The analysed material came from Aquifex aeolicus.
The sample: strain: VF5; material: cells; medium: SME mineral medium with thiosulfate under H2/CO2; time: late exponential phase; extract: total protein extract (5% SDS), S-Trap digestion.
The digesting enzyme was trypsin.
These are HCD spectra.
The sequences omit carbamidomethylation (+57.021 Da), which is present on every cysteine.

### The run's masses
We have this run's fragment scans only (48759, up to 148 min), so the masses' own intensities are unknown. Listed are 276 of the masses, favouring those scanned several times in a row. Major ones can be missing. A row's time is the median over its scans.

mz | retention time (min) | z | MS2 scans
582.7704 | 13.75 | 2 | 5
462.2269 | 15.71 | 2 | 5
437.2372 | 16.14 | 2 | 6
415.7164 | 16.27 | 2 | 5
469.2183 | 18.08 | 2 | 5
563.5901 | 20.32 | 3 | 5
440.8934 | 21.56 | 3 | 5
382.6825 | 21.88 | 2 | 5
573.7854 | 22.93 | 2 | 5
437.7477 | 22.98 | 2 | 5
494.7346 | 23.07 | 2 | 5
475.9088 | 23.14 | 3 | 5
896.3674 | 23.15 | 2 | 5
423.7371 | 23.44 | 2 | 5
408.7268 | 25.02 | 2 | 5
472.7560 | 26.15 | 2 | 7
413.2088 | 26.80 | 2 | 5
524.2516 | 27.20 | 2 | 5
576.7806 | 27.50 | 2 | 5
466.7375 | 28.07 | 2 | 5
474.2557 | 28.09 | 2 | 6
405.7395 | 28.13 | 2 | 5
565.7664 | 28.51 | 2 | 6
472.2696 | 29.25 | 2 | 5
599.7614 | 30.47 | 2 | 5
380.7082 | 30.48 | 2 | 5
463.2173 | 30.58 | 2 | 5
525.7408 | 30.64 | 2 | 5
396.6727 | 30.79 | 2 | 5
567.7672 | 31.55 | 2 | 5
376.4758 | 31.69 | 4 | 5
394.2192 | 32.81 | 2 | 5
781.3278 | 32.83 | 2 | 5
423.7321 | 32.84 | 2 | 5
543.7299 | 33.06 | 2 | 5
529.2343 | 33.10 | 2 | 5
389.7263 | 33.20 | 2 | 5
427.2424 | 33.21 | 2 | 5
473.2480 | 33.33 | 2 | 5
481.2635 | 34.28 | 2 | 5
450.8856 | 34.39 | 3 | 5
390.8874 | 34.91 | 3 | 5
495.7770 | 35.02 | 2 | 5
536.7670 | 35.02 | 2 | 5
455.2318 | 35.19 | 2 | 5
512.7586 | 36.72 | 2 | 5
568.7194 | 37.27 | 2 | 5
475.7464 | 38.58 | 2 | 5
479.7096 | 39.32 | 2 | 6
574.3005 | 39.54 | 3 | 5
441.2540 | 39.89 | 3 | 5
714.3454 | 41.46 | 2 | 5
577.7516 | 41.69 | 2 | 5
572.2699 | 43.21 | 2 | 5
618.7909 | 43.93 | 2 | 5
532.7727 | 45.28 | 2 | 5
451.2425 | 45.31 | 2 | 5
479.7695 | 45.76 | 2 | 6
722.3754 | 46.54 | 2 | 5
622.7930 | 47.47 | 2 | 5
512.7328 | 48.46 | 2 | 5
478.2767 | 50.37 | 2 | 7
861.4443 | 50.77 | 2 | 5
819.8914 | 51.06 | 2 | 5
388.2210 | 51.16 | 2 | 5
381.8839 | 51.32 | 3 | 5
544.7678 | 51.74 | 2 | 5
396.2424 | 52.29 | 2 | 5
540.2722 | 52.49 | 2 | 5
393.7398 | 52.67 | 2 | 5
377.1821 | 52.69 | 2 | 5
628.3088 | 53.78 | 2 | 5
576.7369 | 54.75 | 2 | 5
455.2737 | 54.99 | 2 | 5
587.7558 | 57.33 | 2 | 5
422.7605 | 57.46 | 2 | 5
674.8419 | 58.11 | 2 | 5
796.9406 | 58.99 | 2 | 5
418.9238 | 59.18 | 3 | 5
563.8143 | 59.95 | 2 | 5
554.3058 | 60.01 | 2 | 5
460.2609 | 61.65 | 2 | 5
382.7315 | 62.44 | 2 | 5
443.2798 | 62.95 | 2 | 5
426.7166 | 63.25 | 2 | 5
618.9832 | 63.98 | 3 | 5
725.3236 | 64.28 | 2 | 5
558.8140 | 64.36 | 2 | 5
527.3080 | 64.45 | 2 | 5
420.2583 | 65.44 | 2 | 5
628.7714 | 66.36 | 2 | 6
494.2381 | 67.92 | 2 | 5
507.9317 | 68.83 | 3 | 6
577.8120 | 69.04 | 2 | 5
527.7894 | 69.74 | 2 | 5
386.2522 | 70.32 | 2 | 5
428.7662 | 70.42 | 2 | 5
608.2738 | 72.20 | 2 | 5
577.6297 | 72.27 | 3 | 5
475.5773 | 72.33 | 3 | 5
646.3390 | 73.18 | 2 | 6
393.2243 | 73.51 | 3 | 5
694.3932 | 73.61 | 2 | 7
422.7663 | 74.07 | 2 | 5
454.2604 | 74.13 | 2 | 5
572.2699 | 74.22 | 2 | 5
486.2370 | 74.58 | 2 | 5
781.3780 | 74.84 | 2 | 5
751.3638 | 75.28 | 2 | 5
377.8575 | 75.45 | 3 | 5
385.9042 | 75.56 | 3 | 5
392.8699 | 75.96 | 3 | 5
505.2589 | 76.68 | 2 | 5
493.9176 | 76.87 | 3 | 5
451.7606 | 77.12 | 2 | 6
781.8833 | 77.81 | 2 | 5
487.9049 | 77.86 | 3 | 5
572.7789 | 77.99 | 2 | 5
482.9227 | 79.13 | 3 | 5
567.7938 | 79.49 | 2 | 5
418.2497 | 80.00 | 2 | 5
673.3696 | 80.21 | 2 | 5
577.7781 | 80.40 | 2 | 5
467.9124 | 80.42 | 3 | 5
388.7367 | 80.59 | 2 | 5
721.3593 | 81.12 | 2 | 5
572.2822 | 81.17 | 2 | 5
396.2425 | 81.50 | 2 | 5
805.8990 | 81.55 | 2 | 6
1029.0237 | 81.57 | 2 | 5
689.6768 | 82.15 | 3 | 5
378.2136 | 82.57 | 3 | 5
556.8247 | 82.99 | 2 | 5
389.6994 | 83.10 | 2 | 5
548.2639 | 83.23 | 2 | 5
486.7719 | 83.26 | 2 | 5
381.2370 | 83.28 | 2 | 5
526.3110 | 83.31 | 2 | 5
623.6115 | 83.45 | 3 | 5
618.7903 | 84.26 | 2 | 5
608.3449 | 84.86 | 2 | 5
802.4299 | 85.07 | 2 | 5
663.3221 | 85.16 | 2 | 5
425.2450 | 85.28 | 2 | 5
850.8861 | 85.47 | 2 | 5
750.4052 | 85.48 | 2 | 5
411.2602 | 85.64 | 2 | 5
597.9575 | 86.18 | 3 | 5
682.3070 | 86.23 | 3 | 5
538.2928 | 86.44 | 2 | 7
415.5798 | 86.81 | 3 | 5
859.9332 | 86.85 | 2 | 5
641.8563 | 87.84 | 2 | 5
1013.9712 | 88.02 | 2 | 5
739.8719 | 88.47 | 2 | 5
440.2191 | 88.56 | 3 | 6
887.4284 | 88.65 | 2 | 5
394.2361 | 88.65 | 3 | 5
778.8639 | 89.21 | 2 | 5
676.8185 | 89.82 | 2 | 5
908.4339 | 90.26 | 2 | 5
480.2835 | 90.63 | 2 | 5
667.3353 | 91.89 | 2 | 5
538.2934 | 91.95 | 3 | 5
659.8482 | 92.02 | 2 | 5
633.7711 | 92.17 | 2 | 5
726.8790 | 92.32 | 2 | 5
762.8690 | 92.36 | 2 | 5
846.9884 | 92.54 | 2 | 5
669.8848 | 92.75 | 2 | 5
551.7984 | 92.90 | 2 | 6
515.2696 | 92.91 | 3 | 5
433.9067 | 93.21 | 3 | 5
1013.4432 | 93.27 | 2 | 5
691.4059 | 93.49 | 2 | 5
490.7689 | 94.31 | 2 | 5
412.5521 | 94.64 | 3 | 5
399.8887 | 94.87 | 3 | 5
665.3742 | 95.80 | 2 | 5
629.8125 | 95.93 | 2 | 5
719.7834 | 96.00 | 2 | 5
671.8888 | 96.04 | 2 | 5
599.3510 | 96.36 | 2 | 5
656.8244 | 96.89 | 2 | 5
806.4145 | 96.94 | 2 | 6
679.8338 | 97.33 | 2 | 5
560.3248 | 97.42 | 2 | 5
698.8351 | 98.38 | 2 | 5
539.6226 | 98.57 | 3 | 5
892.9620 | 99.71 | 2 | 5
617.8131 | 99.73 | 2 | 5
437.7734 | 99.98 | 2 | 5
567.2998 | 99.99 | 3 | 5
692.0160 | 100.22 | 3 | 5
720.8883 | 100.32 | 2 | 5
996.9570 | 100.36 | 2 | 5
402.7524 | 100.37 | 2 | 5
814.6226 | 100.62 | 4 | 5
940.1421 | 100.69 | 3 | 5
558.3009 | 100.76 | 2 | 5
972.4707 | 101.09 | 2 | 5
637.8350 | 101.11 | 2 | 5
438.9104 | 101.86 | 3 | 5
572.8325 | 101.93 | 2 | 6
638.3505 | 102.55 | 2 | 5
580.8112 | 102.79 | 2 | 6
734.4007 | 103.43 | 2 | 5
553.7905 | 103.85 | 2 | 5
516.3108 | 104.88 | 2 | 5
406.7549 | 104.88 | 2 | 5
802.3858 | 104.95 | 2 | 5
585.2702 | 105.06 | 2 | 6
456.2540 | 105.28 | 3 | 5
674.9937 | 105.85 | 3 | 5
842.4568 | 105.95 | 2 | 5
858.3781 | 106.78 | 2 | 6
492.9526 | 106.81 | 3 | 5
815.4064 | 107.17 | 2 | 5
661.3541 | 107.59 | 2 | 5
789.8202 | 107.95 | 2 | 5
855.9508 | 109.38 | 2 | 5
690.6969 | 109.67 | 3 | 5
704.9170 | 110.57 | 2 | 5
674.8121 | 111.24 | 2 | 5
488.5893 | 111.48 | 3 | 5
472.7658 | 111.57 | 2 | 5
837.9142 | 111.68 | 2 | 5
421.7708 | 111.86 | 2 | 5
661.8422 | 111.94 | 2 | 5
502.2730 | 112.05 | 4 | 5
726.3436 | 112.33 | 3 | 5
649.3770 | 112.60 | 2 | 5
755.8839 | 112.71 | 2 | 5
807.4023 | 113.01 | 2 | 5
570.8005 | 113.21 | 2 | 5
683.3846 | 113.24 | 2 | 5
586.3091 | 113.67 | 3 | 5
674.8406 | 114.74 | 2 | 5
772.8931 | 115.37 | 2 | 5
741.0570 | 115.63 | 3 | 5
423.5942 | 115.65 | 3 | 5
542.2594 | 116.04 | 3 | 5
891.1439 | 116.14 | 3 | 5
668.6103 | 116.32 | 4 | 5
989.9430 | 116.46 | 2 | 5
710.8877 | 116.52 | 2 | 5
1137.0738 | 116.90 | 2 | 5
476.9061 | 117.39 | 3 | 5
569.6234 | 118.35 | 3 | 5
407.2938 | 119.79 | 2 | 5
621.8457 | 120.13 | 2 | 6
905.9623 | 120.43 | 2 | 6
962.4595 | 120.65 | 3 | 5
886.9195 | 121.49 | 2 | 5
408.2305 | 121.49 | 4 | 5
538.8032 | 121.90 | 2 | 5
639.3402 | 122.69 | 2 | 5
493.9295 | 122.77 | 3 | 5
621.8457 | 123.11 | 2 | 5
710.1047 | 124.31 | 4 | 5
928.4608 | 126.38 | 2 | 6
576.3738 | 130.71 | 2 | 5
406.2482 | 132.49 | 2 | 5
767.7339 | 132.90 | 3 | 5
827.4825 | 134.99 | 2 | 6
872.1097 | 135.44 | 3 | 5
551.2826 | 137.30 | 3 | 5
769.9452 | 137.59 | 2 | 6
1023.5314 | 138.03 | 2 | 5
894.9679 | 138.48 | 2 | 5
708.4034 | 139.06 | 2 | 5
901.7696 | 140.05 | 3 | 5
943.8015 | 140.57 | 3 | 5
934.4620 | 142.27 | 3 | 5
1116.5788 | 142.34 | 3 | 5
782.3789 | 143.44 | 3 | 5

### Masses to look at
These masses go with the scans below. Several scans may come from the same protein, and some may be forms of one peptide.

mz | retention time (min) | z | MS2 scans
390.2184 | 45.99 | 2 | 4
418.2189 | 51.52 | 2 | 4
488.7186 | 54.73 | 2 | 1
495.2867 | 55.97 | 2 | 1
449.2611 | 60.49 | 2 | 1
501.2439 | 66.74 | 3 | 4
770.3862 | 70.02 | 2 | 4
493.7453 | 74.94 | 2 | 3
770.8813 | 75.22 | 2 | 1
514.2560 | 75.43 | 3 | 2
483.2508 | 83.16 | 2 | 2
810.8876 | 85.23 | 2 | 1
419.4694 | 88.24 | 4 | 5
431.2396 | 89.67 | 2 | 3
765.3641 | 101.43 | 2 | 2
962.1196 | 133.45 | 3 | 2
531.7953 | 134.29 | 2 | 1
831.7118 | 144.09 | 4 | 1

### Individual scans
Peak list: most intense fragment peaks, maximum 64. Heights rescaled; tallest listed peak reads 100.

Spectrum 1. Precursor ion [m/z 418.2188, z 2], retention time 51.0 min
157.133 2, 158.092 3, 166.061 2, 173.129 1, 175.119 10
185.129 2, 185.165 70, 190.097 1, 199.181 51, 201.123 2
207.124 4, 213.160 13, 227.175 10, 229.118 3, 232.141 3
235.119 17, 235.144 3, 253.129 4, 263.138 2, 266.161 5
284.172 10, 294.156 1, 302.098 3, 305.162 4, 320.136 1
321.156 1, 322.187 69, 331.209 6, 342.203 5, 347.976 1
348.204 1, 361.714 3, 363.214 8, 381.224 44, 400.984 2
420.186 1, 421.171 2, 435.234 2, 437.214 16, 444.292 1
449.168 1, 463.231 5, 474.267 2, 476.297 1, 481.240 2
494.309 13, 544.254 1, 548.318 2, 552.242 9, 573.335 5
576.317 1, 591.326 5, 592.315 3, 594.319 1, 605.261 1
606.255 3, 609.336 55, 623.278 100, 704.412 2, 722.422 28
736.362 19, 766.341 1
Fragment ions:
- y1, 175.119
- y2, 322.187
- y3, 437.214
- y4, 552.242
- y5, 623.278
- y6, 736.362
- b2, 213.160
- y1-NH3, 158.092
- y2-NH3, 305.162
- y3-NH3, 420.186
- y5-NH3, 606.255
- a2, 185.165
- internal IA-CO, 157.133
- internal IA, 185.129
- internal ADD, 302.098
- internal ADDF, 449.168
First choice: VIADDFR
How sure: 0.99
From: DNA-directed RNA polymerase subunit beta' (rpoC, O67763)
Apparently also in the isolation window: LLDLPHK, 2+, precursor 418.25. Ions: b2 227.175, y2 284.172, b3 342.203, y3 381.224, y4 494.309, y5 609.336, y6 722.422

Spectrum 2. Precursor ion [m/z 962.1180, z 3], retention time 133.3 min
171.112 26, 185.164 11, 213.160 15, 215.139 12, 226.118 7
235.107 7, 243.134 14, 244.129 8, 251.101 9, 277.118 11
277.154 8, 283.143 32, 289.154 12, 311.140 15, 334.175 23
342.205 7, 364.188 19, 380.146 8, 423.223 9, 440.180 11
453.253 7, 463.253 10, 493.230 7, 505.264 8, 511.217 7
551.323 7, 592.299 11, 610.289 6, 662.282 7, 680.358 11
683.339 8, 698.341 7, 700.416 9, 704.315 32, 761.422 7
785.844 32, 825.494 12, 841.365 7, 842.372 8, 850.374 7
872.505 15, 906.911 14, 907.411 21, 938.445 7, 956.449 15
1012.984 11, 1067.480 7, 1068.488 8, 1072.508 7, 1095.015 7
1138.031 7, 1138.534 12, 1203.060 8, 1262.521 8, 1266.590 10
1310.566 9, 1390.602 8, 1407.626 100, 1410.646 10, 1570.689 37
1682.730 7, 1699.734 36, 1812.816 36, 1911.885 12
Fragment ions:
- y3, 423.223
- y4, 551.323
- y5, 680.358
- y7, 938.445
- y8, 1067.480
- y10, 1310.566
- y11, 1407.626
- y11++, 704.315
- y12, 1570.689
- y12++, 785.844
- y13, 1699.734
- y13++, 850.374
- y14, 1812.816
- y14++, 906.911
- y15, 1911.885
- y15++, 956.449
- y16++, 1012.984
- y18++, 1138.031
- b2, 171.112
- b3, 334.175
- b5, 610.289
- y11-NH3, 1390.602
- y13-NH3, 1682.730
- y13-H2O++, 841.365
- b7-H2O, 842.372
- internal LV-CO, 185.164
- internal LV, 213.160
- internal IE-CO, 215.139
- internal AY, 235.107
- internal IE, 243.134
- internal SY, 251.101
- internal FE, 277.118
- internal YL, 277.154
- internal YF-CO, 283.143
- internal YF, 311.140
- internal VIE, 342.205
- internal SYL, 364.188
- internal ESY, 380.146
- internal YFE, 440.180
- internal SYLV, 463.253
- internal ESYL, 493.230
- internal VIEY, 505.264
- internal AYFE, 511.217
- y14++ M+1, 907.411
- y8 M+1, 1068.488
- y18++ M+1, 1138.534
First choice: VAYFESYLVIEYPNEEEEEKFEK
How sure: 0.99
From: DNA-directed RNA polymerase subunit beta' (rpoC, O67763)

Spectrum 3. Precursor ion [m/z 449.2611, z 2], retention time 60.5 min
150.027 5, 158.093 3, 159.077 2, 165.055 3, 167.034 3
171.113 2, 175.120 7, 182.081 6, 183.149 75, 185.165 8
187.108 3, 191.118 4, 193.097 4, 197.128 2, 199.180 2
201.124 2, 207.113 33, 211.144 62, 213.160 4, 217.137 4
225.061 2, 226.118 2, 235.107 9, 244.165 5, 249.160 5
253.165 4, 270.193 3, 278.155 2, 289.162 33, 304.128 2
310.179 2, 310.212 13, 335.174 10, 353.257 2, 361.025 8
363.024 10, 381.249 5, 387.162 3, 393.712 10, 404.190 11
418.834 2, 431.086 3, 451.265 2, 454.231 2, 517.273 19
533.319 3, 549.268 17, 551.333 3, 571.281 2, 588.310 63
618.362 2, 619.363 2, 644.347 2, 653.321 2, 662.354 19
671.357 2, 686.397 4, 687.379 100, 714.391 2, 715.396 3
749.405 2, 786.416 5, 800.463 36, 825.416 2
Fragment ions:
- y1, 175.120
- y3, 289.162
- y4, 404.190
- y5, 517.273
- y6, 588.310
- y7, 687.379
- y8, 800.463
- b2, 211.144
- b3, 310.212
- b4, 381.249
- y1-NH3, 158.093
- y4-NH3, 387.162
- y6-NH3, 571.281
- a2, 183.149
- a4, 353.257
- internal VA, 171.113
- internal LV-CO, 185.165
- internal LV, 213.160
First choice: PLVALDGGR
How sure: 0.99
From: DNA-directed RNA polymerase subunit beta' (rpoC, O67763)

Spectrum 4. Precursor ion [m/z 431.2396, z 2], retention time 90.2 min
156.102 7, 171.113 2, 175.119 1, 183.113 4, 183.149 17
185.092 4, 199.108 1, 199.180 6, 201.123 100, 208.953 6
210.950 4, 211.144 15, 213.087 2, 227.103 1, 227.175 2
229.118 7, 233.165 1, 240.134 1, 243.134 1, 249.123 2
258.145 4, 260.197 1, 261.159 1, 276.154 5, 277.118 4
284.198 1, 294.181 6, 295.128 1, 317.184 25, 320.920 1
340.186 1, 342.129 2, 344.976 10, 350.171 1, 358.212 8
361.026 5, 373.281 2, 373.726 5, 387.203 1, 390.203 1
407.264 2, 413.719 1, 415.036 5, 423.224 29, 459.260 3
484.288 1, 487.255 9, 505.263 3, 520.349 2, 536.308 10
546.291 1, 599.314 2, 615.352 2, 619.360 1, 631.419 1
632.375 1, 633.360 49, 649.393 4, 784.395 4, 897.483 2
Fragment ions:
- y2, 276.154
- y3, 423.224
- y4, 536.308
- y5, 633.360
- y5++, 317.184
- y6++, 373.726
- b2, 229.118
- y2-H2O, 258.145
- y5-H2O, 615.352
- a2, 201.123
- internal IP-CO, 183.149
- internal IP, 211.144
- internal IF-CO, 233.165
- internal FE-CO, 249.123
- internal IF, 261.159
- internal FE, 277.118
- internal PIF, 358.212
- internal IFE, 390.203
- internal PIFE, 487.255
First choice: DIPIFEK
How sure: 0.99
From: DNA-directed RNA polymerase subunit beta' (rpoC, O67763)

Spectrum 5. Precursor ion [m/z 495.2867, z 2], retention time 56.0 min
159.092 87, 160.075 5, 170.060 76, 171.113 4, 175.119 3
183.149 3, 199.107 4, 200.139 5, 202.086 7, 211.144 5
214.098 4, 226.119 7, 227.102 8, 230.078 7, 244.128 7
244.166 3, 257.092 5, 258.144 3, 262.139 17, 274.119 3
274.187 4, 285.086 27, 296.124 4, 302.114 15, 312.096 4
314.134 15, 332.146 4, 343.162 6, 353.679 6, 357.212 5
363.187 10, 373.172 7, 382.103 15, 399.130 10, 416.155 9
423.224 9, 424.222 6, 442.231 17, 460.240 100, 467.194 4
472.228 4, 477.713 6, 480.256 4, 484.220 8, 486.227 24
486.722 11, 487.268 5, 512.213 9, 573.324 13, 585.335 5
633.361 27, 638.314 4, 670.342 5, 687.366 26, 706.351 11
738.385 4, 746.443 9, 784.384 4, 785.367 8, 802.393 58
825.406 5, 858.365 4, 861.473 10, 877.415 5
Compared with scan 4, the neutral mass is about 128.09 Da heavier. Recurring here: that scan's y3 and y5. Shifted by that mass: that scan's b2 to 357.212 (b3 here).
Fragment ions:
- y3, 423.224
- y5, 633.361
- y6, 746.443
- y7, 861.473
- b2, 244.128
- b3, 357.212
- y2-H2O, 258.144
- b2-H2O, 226.119
- b2-NH3, 227.102
First choice: KDIPIFEK
How sure: 0.90
From: DNA-directed RNA polymerase subunit beta' (rpoC, O67763)
Apparently also in the isolation window: WDNLPTDK, 2+, precursor 494.74. Ions: y2 262.139, b2 302.114, y3 363.187, b3 416.155, y4 460.240, y5 573.324, y6 687.366, y7 802.393

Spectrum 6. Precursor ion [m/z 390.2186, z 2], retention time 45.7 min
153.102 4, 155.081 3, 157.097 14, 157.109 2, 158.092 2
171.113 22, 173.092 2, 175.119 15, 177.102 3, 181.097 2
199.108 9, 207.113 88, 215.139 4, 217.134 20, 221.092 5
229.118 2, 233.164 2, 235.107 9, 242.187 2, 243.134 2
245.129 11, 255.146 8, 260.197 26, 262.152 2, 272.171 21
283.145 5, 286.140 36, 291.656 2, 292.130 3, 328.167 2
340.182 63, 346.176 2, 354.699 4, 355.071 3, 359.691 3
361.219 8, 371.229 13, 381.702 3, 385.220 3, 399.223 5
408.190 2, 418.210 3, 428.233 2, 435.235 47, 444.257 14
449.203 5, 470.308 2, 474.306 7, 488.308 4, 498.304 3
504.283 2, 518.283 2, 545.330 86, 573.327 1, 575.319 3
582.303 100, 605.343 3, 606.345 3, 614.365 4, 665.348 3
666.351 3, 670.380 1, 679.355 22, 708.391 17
Fragment ions:
- y2, 260.197
- y4, 488.308
- y5, 545.330
- y6, 708.391
- y6++, 354.699
- b2, 235.107
- b3, 292.130
- y2-H2O, 242.187
- y3-H2O, 371.229
- a2, 207.113
- parent-NH3++, 381.702
- internal GVE, 286.140
- internal GVEI, 399.223
- internal YGVE, 449.203
First choice: AYGVEIK
How sure: 0.95
From: DNA-directed RNA polymerase subunit beta' (rpoC, O67763)

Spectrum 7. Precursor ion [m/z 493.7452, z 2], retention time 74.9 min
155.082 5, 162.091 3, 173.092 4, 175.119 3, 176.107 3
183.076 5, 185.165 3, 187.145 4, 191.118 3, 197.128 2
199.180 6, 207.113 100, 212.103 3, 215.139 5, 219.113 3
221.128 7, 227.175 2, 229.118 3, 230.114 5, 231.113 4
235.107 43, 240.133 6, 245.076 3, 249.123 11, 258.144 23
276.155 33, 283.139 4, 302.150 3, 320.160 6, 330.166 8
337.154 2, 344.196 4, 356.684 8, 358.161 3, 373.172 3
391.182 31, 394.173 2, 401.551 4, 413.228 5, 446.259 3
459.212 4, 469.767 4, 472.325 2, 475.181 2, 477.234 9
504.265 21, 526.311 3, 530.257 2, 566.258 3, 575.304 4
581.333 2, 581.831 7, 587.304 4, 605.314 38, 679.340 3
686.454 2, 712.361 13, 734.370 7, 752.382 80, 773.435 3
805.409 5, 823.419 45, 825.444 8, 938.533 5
Fragment ions:
- y2, 276.155
- y3, 391.182
- y4, 504.265
- y5, 605.314
- y6, 752.382
- y7, 823.419
- b2, 235.107
- y2-H2O, 258.144
- y3-H2O, 373.172
- y5-H2O, 587.304
- y6-H2O, 734.370
- y7-H2O, 805.409
- a2, 207.113
- internal TI-CO, 187.145
- internal AF-CO, 191.118
- internal TI-H2O, 197.128
- internal TI, 215.139
- internal AF, 219.113
- internal FT-CO, 221.128
- internal ID, 229.118
- internal FT-H2O, 231.113
- internal DE, 245.076
- internal FT, 249.123
- internal AFT-H2O, 302.150
- internal AFT, 320.160
- internal TID, 330.166
- internal IDE, 358.161
- internal FTID, 477.234
First choice: YAFTIDEK
How sure: 0.99
From: DNA-directed RNA polymerase subunit beta' (rpoC, O67763)
Apparently also in the isolation window: EATQILIHEEGIK, 3+, precursor 494.27. Ions: y4 446.259, y5 575.304, y6 712.361, y7 825.444, y8 938.533

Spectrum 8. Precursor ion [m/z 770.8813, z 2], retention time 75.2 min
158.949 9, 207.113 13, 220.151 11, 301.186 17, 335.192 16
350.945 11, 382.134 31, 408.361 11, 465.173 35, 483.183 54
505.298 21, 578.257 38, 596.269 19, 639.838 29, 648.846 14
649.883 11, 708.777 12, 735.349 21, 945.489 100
Fragment ions:
- y3, 335.192
- y5, 505.298
- y7, 735.349
- y9, 945.489
- y12++, 648.846
- b3, 382.134
- b4, 483.183
- b5, 596.269
- y12-H2O++, 639.838
- b4-H2O, 465.173
- b5-H2O, 578.257
First choice: DEHTIPLN(deam)DGISTK
How sure: 0.95
From: DNA-directed RNA polymerase subunit beta' (rpoC, O67763)

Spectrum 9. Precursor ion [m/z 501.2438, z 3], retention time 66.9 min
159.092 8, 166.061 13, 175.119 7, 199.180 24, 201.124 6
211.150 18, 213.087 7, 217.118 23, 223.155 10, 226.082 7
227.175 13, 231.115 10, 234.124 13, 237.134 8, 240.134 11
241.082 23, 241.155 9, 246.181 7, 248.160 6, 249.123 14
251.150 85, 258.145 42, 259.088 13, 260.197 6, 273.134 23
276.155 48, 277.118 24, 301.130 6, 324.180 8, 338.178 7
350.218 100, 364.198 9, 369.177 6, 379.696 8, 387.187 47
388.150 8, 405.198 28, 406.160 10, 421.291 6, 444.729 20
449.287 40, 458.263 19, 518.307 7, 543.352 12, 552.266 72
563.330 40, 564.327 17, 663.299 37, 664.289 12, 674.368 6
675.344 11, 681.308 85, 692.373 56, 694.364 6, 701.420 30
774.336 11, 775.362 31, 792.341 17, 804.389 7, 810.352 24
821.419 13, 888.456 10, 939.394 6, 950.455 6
Fragment ions:
- y2, 276.155
- y3, 405.198
- y4, 552.266
- y5, 681.308
- y6, 810.352
- y7, 939.394
- b2, 251.150
- b3, 350.218
- b4, 449.287
- b5, 563.330
- b6, 692.373
- b7, 821.419
- b8, 950.455
- y2-H2O, 258.145
- y3-H2O, 387.187
- y5-H2O, 663.299
- y5-NH3, 664.289
- y6-H2O, 792.341
- b6-H2O, 674.368
- b6-NH3, 675.344
- b6-NH3++, 338.178
- b7-NH3, 804.389
- a2, 223.155
- a4, 421.291
- internal HV, 237.134
- internal EF-CO, 249.123
- internal EF, 277.118
- internal EEF-H2O, 388.150
- internal EEF, 406.160
First choice: LHVVNEEEFEEK
How sure: 0.99
From: DNA-directed RNA polymerase subunit beta' (rpoC, O67763)

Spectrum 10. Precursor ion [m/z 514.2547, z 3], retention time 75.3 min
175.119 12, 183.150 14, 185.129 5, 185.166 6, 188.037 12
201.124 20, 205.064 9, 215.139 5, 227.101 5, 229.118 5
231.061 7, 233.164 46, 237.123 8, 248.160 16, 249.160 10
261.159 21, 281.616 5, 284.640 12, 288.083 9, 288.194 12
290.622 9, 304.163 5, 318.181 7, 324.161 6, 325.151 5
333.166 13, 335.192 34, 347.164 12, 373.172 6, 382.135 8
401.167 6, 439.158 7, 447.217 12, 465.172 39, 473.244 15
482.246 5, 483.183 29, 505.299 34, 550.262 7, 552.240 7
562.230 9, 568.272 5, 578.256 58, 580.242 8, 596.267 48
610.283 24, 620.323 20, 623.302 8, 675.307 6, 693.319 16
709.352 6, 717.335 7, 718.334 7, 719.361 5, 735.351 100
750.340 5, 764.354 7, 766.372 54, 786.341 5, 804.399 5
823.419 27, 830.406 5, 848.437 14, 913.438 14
Same neutral mass as scan 8, in a different charge state and at about the same time. The peaks in common include scan 8's b3, b4, b5, y3, y5 and y7.
Fragment ions:
- y2, 248.160
- y3, 335.192
- y5, 505.299
- y6, 620.323
- y7, 735.351
- y8, 848.437
- y9++, 473.244
- b3, 382.135
- b4, 483.183
- b5, 596.267
- b6, 693.319
- b6++, 347.164
- y7-H2O, 717.335
- b4-H2O, 465.172
- b5-H2O, 578.256
- b6-H2O, 675.307
- a5, 568.272
- internal IS, 201.124
- internal TI, 215.139
- internal LN(deam), 229.118
- internal N(deam)D, 231.061
- internal N(deam)DG, 288.083
- internal DGIS, 373.172
- internal LN(deam)DG, 401.167
First choice: DEHTIPLN(deam)DGISTK
How sure: 0.99
From: DNA-directed RNA polymerase subunit beta' (rpoC, O67763)

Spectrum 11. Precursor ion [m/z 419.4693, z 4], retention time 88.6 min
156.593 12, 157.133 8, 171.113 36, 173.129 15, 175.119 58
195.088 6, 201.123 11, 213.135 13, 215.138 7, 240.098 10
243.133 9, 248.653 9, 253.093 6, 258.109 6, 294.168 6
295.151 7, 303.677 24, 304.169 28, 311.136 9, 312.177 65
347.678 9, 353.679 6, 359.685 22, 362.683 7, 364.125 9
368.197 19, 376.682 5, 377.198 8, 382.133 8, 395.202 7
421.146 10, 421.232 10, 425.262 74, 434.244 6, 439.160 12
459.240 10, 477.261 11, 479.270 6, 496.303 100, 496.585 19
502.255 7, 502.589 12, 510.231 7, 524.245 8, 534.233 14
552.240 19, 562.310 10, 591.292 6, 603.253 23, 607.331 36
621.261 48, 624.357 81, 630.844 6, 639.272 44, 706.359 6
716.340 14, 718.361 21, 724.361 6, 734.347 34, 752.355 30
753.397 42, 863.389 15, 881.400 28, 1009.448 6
Fragment ions:
- y1, 175.119
- y2, 312.177
- y2++, 156.593
- y3, 425.262
- y3++, 213.135
- y4, 496.303
- y4++, 248.653
- y5, 624.357
- y6, 753.397
- y8++, 477.261
- y10++, 562.310
- y11++, 630.844
- y12+++, 459.240
- y13+++, 502.255
- b2, 171.113
- b5, 552.240
- y2-H2O, 294.168
- y2-NH3, 295.151
- y4-NH3, 479.270
- y5-NH3, 607.331
- y5-NH3++, 304.169
- y6-H2O++, 368.197
- b5-H2O, 534.233
- a5, 524.245
- internal LS-CO, 173.129
- internal HG, 195.088
- internal LS, 201.123
- internal LE-CO, 215.138
- internal EQ-H2O, 240.098
- internal LE, 243.133
- internal DH, 253.093
- internal EQ, 258.109
- internal EDH-H2O, 364.125
- internal EDH, 382.133
- internal HGLS, 395.202
- internal EDHG, 439.160
- y13+++ M+1, 502.589
First choice: GLEDHGLSLEQAIHR
How sure: 0.99
From: DNA-directed RNA polymerase subunit beta' (rpoC, O67763)

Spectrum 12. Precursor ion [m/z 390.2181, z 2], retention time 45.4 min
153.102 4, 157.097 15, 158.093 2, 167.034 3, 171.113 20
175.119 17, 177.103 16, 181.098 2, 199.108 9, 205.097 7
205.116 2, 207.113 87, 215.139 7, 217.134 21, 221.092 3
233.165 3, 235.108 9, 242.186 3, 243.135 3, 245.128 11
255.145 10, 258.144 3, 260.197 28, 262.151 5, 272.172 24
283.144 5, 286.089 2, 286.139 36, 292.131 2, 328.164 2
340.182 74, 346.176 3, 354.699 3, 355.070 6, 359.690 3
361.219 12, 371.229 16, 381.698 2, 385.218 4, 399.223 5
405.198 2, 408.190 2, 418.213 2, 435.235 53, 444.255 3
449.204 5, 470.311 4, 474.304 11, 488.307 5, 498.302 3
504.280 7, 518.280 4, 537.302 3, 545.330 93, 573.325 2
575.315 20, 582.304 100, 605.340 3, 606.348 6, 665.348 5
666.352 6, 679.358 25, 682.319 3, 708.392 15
Same precursor as scan 6 and at about the same time. Shared peaks include that scan's b2, b3, y2, y4, y5, y6 and y6++.
Fragment ions:
- y2, 260.197
- y4, 488.307
- y5, 545.330
- y6, 708.392
- y6++, 354.699
- b2, 235.108
- b3, 292.131
- y2-H2O, 242.186
- y3-H2O, 371.229
- a2, 207.113
- internal GVE, 286.139
- internal GVEI, 399.223
- internal YGVE, 449.204
First choice: AYGVEIK
How sure: 0.90
From: DNA-directed RNA polymerase subunit beta' (rpoC, O67763)

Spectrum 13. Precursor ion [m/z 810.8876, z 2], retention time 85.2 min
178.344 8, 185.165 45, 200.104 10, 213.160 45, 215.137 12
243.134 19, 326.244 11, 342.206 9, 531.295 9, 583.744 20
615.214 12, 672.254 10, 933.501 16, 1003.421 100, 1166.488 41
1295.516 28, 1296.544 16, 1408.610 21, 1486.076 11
Fragment ions:
- y8, 1003.421
- y9, 1166.488
- y9++, 583.744
- y10, 1295.516
- y11, 1408.610
- b2, 213.160
- b3, 326.244
- a2, 185.165
- internal IE-CO, 215.137
- internal IE, 243.134
First choice: LVIEYPNEEEEEK
How sure: 0.85
From: DNA-directed RNA polymerase subunit beta' (rpoC, O67763)

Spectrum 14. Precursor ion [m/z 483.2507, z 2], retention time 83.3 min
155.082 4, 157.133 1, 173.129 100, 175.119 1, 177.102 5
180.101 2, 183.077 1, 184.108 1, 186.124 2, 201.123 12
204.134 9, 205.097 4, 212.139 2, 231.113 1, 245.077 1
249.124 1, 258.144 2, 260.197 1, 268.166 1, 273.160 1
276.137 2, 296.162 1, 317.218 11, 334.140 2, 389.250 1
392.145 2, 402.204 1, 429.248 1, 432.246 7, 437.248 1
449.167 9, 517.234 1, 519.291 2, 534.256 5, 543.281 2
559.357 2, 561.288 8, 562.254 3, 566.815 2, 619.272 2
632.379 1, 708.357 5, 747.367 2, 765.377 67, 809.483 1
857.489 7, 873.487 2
Fragment ions:
- y2, 204.134
- y3, 317.218
- y4, 432.246
- y5, 561.288
- y6, 708.357
- y7, 765.377
- b2, 201.123
- b3, 258.144
- b5, 534.256
- y2-H2O, 186.124
- y5-H2O, 543.281
- y7-H2O, 747.367
- a2, 173.129
- internal GF-CO, 177.102
- internal GF, 205.097
- internal ED, 245.077
- internal GFE, 334.140
- internal FED, 392.145
- internal GFED, 449.167
First choice: SIGFEDLGK
How sure: 0.99
From: DNA-directed RNA polymerase subunit beta' (rpoC, O67763)

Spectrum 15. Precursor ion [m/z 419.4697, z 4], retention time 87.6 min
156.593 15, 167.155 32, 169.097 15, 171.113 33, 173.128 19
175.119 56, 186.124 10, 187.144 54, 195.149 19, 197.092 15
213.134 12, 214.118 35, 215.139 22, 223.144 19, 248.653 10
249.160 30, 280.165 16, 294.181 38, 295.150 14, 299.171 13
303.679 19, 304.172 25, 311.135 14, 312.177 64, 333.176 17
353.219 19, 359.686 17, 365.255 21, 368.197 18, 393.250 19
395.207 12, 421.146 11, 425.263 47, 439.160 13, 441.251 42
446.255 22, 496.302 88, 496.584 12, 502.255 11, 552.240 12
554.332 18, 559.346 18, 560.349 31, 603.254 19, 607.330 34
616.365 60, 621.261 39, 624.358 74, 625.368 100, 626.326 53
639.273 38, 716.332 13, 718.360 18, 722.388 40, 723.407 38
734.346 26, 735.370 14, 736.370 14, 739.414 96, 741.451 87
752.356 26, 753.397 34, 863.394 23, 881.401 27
The same precursor as scan 11. Shared peaks include that scan's y2++, y3, y3++, y4, y4++, y5, y6 and y13+++.
Fragment ions:
- y1, 175.119
- y2, 312.177
- y2++, 156.593
- y3, 425.263
- y3++, 213.134
- y4, 496.302
- y4++, 248.653
- y5, 624.358
- y6, 753.397
- y13+++, 502.255
- b2, 171.113
- b5, 552.240
- y2-NH3, 295.150
- y5-NH3, 607.330
- y5-NH3++, 304.172
- y6-NH3, 736.370
- y6-H2O++, 368.197
- internal HGLS, 395.207
- internal EDHG, 439.160
First choice: GLEDHGLSLEQAIHR
How sure: 0.99
From: DNA-directed RNA polymerase subunit beta' (rpoC, O67763)

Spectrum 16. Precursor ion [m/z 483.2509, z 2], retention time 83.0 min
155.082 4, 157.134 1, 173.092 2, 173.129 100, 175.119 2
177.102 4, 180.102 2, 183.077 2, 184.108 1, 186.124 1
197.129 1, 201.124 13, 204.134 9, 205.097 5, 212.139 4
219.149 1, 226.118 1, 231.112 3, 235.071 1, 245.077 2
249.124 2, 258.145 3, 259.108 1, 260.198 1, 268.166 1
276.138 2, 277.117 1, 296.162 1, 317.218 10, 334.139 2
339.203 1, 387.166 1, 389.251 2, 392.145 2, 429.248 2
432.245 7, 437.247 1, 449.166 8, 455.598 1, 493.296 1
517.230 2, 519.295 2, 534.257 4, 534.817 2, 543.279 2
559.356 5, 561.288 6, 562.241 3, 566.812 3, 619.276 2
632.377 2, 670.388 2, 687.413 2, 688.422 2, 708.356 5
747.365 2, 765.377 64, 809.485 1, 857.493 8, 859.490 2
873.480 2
The same precursor as scan 14 and at about the same time. Recurring here: that scan's b3, b5, y2, y3, y4, y5, y6 and y7.
Fragment ions:
- y2, 204.134
- y3, 317.218
- y4, 432.245
- y5, 561.288
- y6, 708.356
- y7, 765.377
- b2, 201.124
- b3, 258.145
- b5, 534.257
- y2-H2O, 186.124
- y5-H2O, 543.279
- y7-H2O, 747.365
- a2, 173.129
- internal GF-CO, 177.102
- internal GF, 205.097
- internal ED, 245.077
- internal FE-CO, 249.124
- internal FE-H2O, 259.108
- internal FE, 277.117
- internal GFE, 334.139
- internal FED, 392.145
- internal GFED, 449.166
First choice: SIGFEDLGK
How sure: 0.99
From: DNA-directed RNA polymerase subunit beta' (rpoC, O67763)

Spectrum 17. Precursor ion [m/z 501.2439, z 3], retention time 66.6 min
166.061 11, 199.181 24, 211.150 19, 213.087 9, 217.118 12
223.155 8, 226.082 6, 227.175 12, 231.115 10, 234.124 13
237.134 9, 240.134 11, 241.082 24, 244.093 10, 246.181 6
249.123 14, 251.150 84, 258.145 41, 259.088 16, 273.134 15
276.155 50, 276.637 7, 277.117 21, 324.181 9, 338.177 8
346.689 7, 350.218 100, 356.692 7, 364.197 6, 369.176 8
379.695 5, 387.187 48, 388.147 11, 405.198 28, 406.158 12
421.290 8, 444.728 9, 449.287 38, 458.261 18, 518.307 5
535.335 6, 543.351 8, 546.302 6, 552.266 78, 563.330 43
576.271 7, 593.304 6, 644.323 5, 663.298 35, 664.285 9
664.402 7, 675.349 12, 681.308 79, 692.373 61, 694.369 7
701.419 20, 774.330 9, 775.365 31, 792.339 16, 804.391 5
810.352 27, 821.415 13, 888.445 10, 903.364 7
The same precursor as scan 9 and at about the same time. Recurring here: that scan's b5, b6, b7, y2, y3, y4, y5 and y6.
Fragment ions:
- y2, 276.155
- y3, 405.198
- y4, 552.266
- y4++, 276.637
- y5, 681.308
- y6, 810.352
- b2, 251.150
- b3, 350.218
- b4, 449.287
- b5, 563.330
- b6, 692.373
- b6++, 346.689
- b7, 821.415
- y2-H2O, 258.145
- y3-H2O, 387.187
- y5-H2O, 663.298
- y5-NH3, 664.285
- y6-H2O, 792.339
- b5-NH3, 546.302
- b6-NH3, 675.349
- b6-NH3++, 338.177
- b7-NH3, 804.391
- a2, 223.155
- a4, 421.290
- a5, 535.335
- internal NE-H2O, 226.082
- internal HV, 237.134
- internal NE, 244.093
- internal EF-CO, 249.123
- internal EF, 277.117
- internal EEF-H2O, 388.147
- internal EEF, 406.158
First choice: LHVVNEEEFEEK
How sure: 0.99
From: DNA-directed RNA polymerase subunit beta' (rpoC, O67763)
Apparently also in the isolation window: ILMADPDVK, 2+, precursor 501.27. Ions: b2 227.175, y2 246.181, y4 458.261, y6 644.323, y7 775.365, y8 888.445

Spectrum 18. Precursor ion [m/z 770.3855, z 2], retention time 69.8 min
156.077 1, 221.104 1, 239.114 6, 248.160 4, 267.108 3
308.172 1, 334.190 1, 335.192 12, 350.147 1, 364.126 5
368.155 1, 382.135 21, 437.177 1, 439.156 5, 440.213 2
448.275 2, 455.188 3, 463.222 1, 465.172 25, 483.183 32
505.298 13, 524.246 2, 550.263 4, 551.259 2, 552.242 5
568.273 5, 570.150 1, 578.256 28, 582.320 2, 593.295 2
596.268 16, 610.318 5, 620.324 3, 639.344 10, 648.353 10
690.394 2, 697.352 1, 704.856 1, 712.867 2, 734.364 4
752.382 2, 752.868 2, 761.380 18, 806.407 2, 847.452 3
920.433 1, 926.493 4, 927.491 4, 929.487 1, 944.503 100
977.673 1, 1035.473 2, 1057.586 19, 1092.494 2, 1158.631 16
Relative to scan 10, the neutral mass is about 0.99 Da lighter. Recurring here: that scan's b3, b4, b5, y2, y3, y5 and y6. Moved by the same mass: scan 10's y7 to 734.364, y8 to 847.452.
Fragment ions:
- y2, 248.160
- y3, 335.192
- y4, 448.275
- y5, 505.298
- y6, 620.324
- y7, 734.364
- y8, 847.452
- y9, 944.503
- y10, 1057.586
- y11, 1158.631
- y12++, 648.353
- y13++, 712.867
- b3, 382.135
- b4, 483.183
- b5, 596.268
- b7, 806.407
- b9, 1035.473
- b10, 1092.494
- y9-H2O, 926.493
- y12-H2O++, 639.344
- b3-H2O, 364.126
- b4-H2O, 465.172
- b5-H2O, 578.256
- a4, 455.188
- a5, 568.273
- parent-H2O++, 761.380
- internal HT-H2O, 221.104
- internal HT, 239.114
- internal EH, 267.108
- internal EHT-H2O, 350.147
- internal EHT, 368.155
- internal PLND, 440.213
- internal PLNDGI, 610.318
- y9-H2O M+1, 927.491
First choice: DEHTIPLNDGISTK
How sure: 0.99
From: DNA-directed RNA polymerase subunit beta' (rpoC, O67763)

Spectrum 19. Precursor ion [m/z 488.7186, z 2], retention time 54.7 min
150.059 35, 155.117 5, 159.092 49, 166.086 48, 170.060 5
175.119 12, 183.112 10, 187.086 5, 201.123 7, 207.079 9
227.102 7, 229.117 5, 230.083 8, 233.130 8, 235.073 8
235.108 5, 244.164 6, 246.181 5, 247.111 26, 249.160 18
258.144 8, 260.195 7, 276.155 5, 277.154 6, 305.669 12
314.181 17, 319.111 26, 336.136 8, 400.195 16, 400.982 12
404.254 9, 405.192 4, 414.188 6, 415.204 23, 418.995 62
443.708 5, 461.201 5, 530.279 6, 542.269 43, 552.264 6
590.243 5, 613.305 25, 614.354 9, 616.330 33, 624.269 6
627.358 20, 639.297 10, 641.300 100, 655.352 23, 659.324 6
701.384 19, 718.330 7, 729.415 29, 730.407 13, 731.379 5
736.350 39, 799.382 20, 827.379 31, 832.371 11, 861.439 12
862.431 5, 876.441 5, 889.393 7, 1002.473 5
Fragment ions:
- y1, 150.059
- y2, 336.136
- y5, 718.330
- y6, 832.371
- y7, 889.393
- b4, 415.204
- b6, 641.300
- b7, 827.379
- b7++, 414.188
- b6-NH3, 624.269
- b7-H2O++, 405.192
- a6, 613.305
- a7, 799.382
- imm. W, 159.092
First choice: SGNRPEWM
How sure: 0.99
From: DNA-directed RNA polymerase subunit beta' (rpoC, O67763)

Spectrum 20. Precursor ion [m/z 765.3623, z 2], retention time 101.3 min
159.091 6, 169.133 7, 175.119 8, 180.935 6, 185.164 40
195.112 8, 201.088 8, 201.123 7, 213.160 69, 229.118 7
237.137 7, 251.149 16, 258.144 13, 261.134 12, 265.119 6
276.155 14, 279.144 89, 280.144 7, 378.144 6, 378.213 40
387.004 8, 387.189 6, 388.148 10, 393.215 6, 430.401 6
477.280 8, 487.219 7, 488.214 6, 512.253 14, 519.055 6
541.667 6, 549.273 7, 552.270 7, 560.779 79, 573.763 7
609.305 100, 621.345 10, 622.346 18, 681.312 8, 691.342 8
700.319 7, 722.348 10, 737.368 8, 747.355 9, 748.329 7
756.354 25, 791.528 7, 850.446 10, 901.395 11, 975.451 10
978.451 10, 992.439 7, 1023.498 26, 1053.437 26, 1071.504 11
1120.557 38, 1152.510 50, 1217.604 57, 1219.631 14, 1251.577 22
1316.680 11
Compared with scan 17, this peptide measures about 28.00 Da heavier. The peaks in common include that scan's y2, y4 and y5. Shifted by that mass: scan 17's b2 to 279.144, b3 to 378.213, b4 to 477.280.
Fragment ions:
- y2, 276.155
- y4, 552.270
- y5, 681.312
- y8, 1053.437
- y9, 1152.510
- y10, 1251.577
- b2, 279.144
- b3, 378.213
- b4, 477.280
- b8, 978.451
- y2-H2O, 258.144
- y3-H2O, 387.189
- b2-H2O, 261.134
- a2, 251.149
- parent-H2O++, 756.354
First choice: (fo)-LHVVNEEEFEEK
How sure: 0.85
From: DNA-directed RNA polymerase subunit beta' (rpoC, O67763)

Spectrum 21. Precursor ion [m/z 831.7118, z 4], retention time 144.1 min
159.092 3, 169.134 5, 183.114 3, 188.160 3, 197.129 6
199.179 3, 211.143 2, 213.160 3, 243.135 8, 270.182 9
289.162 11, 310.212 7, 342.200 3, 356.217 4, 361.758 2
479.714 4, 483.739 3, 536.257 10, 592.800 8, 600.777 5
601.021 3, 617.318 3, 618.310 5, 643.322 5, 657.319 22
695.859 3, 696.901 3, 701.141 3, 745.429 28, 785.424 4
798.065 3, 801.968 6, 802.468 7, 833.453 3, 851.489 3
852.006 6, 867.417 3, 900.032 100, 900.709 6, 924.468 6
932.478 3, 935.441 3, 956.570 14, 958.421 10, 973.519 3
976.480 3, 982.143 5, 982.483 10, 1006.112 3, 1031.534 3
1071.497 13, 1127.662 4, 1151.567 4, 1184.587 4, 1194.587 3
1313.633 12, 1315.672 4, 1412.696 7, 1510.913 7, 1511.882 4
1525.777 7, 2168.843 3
Fragment ions:
- y3, 289.162
- y13++, 696.901
- y14++, 745.429
- y15++, 801.968
- y17++, 900.032
- y18++, 956.570
- y19++, 1006.112
- b8, 958.421
- b8++, 479.714
- b9, 1071.497
- b9++, 536.257
- b10, 1184.587
- b10++, 592.800
- b11, 1313.633
- b11++, 657.319
- b12, 1412.696
- b13, 1525.777
- internal PV-CO, 169.134
- internal PV, 197.129
- internal LP, 211.143
- internal VL, 213.160
- internal LE, 243.135
- internal VLP, 310.212
- internal LEV, 342.200
- internal ILE, 356.217
- imm. W, 159.092
- y15++ M+1, 802.468
First choice: SGNRPEWMILEVLPVLPPELRPLVALDGGR
How sure: 0.90
From: DNA-directed RNA polymerase subunit beta' (rpoC, O67763)

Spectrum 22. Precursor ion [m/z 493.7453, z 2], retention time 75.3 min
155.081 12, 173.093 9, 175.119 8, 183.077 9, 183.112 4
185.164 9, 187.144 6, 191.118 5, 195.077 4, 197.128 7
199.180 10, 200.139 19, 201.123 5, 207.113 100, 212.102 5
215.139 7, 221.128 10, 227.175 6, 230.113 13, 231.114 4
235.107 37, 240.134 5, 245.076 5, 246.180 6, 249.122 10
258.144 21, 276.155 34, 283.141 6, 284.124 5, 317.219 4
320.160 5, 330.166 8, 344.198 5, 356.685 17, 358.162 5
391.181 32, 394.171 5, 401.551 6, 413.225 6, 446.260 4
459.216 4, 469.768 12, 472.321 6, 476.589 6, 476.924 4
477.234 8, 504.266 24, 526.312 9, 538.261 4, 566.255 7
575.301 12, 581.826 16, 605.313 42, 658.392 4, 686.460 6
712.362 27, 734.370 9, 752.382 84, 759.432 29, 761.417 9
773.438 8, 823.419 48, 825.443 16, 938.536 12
Same precursor as scan 7 and at about the same time. Shared peaks include scan 7's b2, y2, y3, y4, y5, y6 and y7.
Fragment ions:
- y2, 276.155
- y3, 391.181
- y4, 504.266
- y5, 605.313
- y6, 752.382
- y7, 823.419
- b2, 235.107
- y2-H2O, 258.144
- y6-H2O, 734.370
- a2, 207.113
- internal TI-CO, 187.144
- internal TI-H2O, 197.128
- internal TI, 215.139
- internal FT-CO, 221.128
- internal FT-H2O, 231.114
- internal DE, 245.076
- internal FT, 249.122
- internal AFT, 320.160
- internal TID, 330.166
- internal IDE, 358.162
- internal FTID, 477.234
First choice: YAFTIDEK
How sure: 0.99
From: DNA-directed RNA polymerase subunit beta' (rpoC, O67763)
Apparently also in the isolation window: EATQILIHEEGIK, 3+, precursor 494.27. Ions: y3 317.219, y4 446.260, y5 575.301, y6 712.362, y7 825.443, y8 938.536

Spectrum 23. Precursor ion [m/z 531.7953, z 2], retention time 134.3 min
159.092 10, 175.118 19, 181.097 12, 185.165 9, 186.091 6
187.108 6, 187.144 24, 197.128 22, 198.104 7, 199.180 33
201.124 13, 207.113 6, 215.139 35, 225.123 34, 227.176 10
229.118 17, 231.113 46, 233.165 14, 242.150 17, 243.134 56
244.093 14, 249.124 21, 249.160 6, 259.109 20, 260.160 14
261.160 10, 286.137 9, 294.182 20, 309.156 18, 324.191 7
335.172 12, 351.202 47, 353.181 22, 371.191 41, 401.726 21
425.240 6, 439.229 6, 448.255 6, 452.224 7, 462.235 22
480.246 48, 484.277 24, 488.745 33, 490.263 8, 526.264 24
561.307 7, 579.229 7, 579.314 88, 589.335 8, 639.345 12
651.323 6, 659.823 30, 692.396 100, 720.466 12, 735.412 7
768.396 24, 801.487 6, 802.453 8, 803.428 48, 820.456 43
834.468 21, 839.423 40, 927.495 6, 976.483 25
Fragment ions:
- y2, 294.182
- y3, 351.202
- y4, 480.246
- y5, 579.314
- y6, 692.396
- y7, 820.456
- b2, 243.134
- b3, 371.191
- b4, 484.277
- y4-H2O, 462.235
- y5-H2O, 561.307
- y7-H2O, 802.453
- y7-NH3, 803.428
- y7-H2O++, 401.726
- b2-H2O, 225.123
- b3-H2O, 353.181
- a2, 215.139
- internal VE-CO, 201.124
- internal VE, 229.118
- internal LQ, 242.150
- internal VEG, 286.137
First choice: (fo)-TLQLVEGFK
How sure: 0.90
From: DNA-directed RNA polymerase subunit beta' (rpoC, O67763)

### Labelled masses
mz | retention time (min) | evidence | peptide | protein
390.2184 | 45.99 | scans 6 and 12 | AYGVEIK | rpoC
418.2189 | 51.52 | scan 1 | VIADDFR | rpoC
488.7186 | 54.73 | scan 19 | SGNRPEWM | rpoC
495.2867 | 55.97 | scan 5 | KDIPIFEK | rpoC
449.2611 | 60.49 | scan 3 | PLVALDGGR | rpoC
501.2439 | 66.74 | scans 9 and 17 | LHVVNEEEFEEK | rpoC
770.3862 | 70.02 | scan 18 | DEHTIPLNDGISTK | rpoC
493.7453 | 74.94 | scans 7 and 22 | YAFTIDEK | rpoC
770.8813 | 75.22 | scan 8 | DEHTIPLN(deam)DGISTK | rpoC
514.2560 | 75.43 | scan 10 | DEHTIPLN(deam)DGISTK | rpoC
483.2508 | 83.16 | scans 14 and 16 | SIGFEDLGK | rpoC
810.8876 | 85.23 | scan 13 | LVIEYPNEEEEEK | rpoC
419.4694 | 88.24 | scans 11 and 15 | GLEDHGLSLEQAIHR | rpoC
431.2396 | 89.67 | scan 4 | DIPIFEK | rpoC
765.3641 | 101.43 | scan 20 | (fo)-LHVVNEEEFEEK | rpoC
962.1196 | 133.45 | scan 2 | VAYFESYLVIEYPNEEEEEKFEK | rpoC
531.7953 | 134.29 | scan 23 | (fo)-TLQLVEGFK | rpoC
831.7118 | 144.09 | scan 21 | SGNRPEWMILEVLPVLPPELRPLVALDGGR | rpoC

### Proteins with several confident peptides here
- Scans 1, 2, 3, 4, 5, 6, 7, 8, 9, 10, 11, 12, 13, 14, 15, 16, 17, 18, 19, 20, 21, 22 and 23: 15 peptides of DNA-directed RNA polymerase subunit beta' (rpoC, O67763). These scans cover residues 132-168, 172-191, 225-233, 249-277, 320-327, 351-359 and 361-390 of its 1574 residues.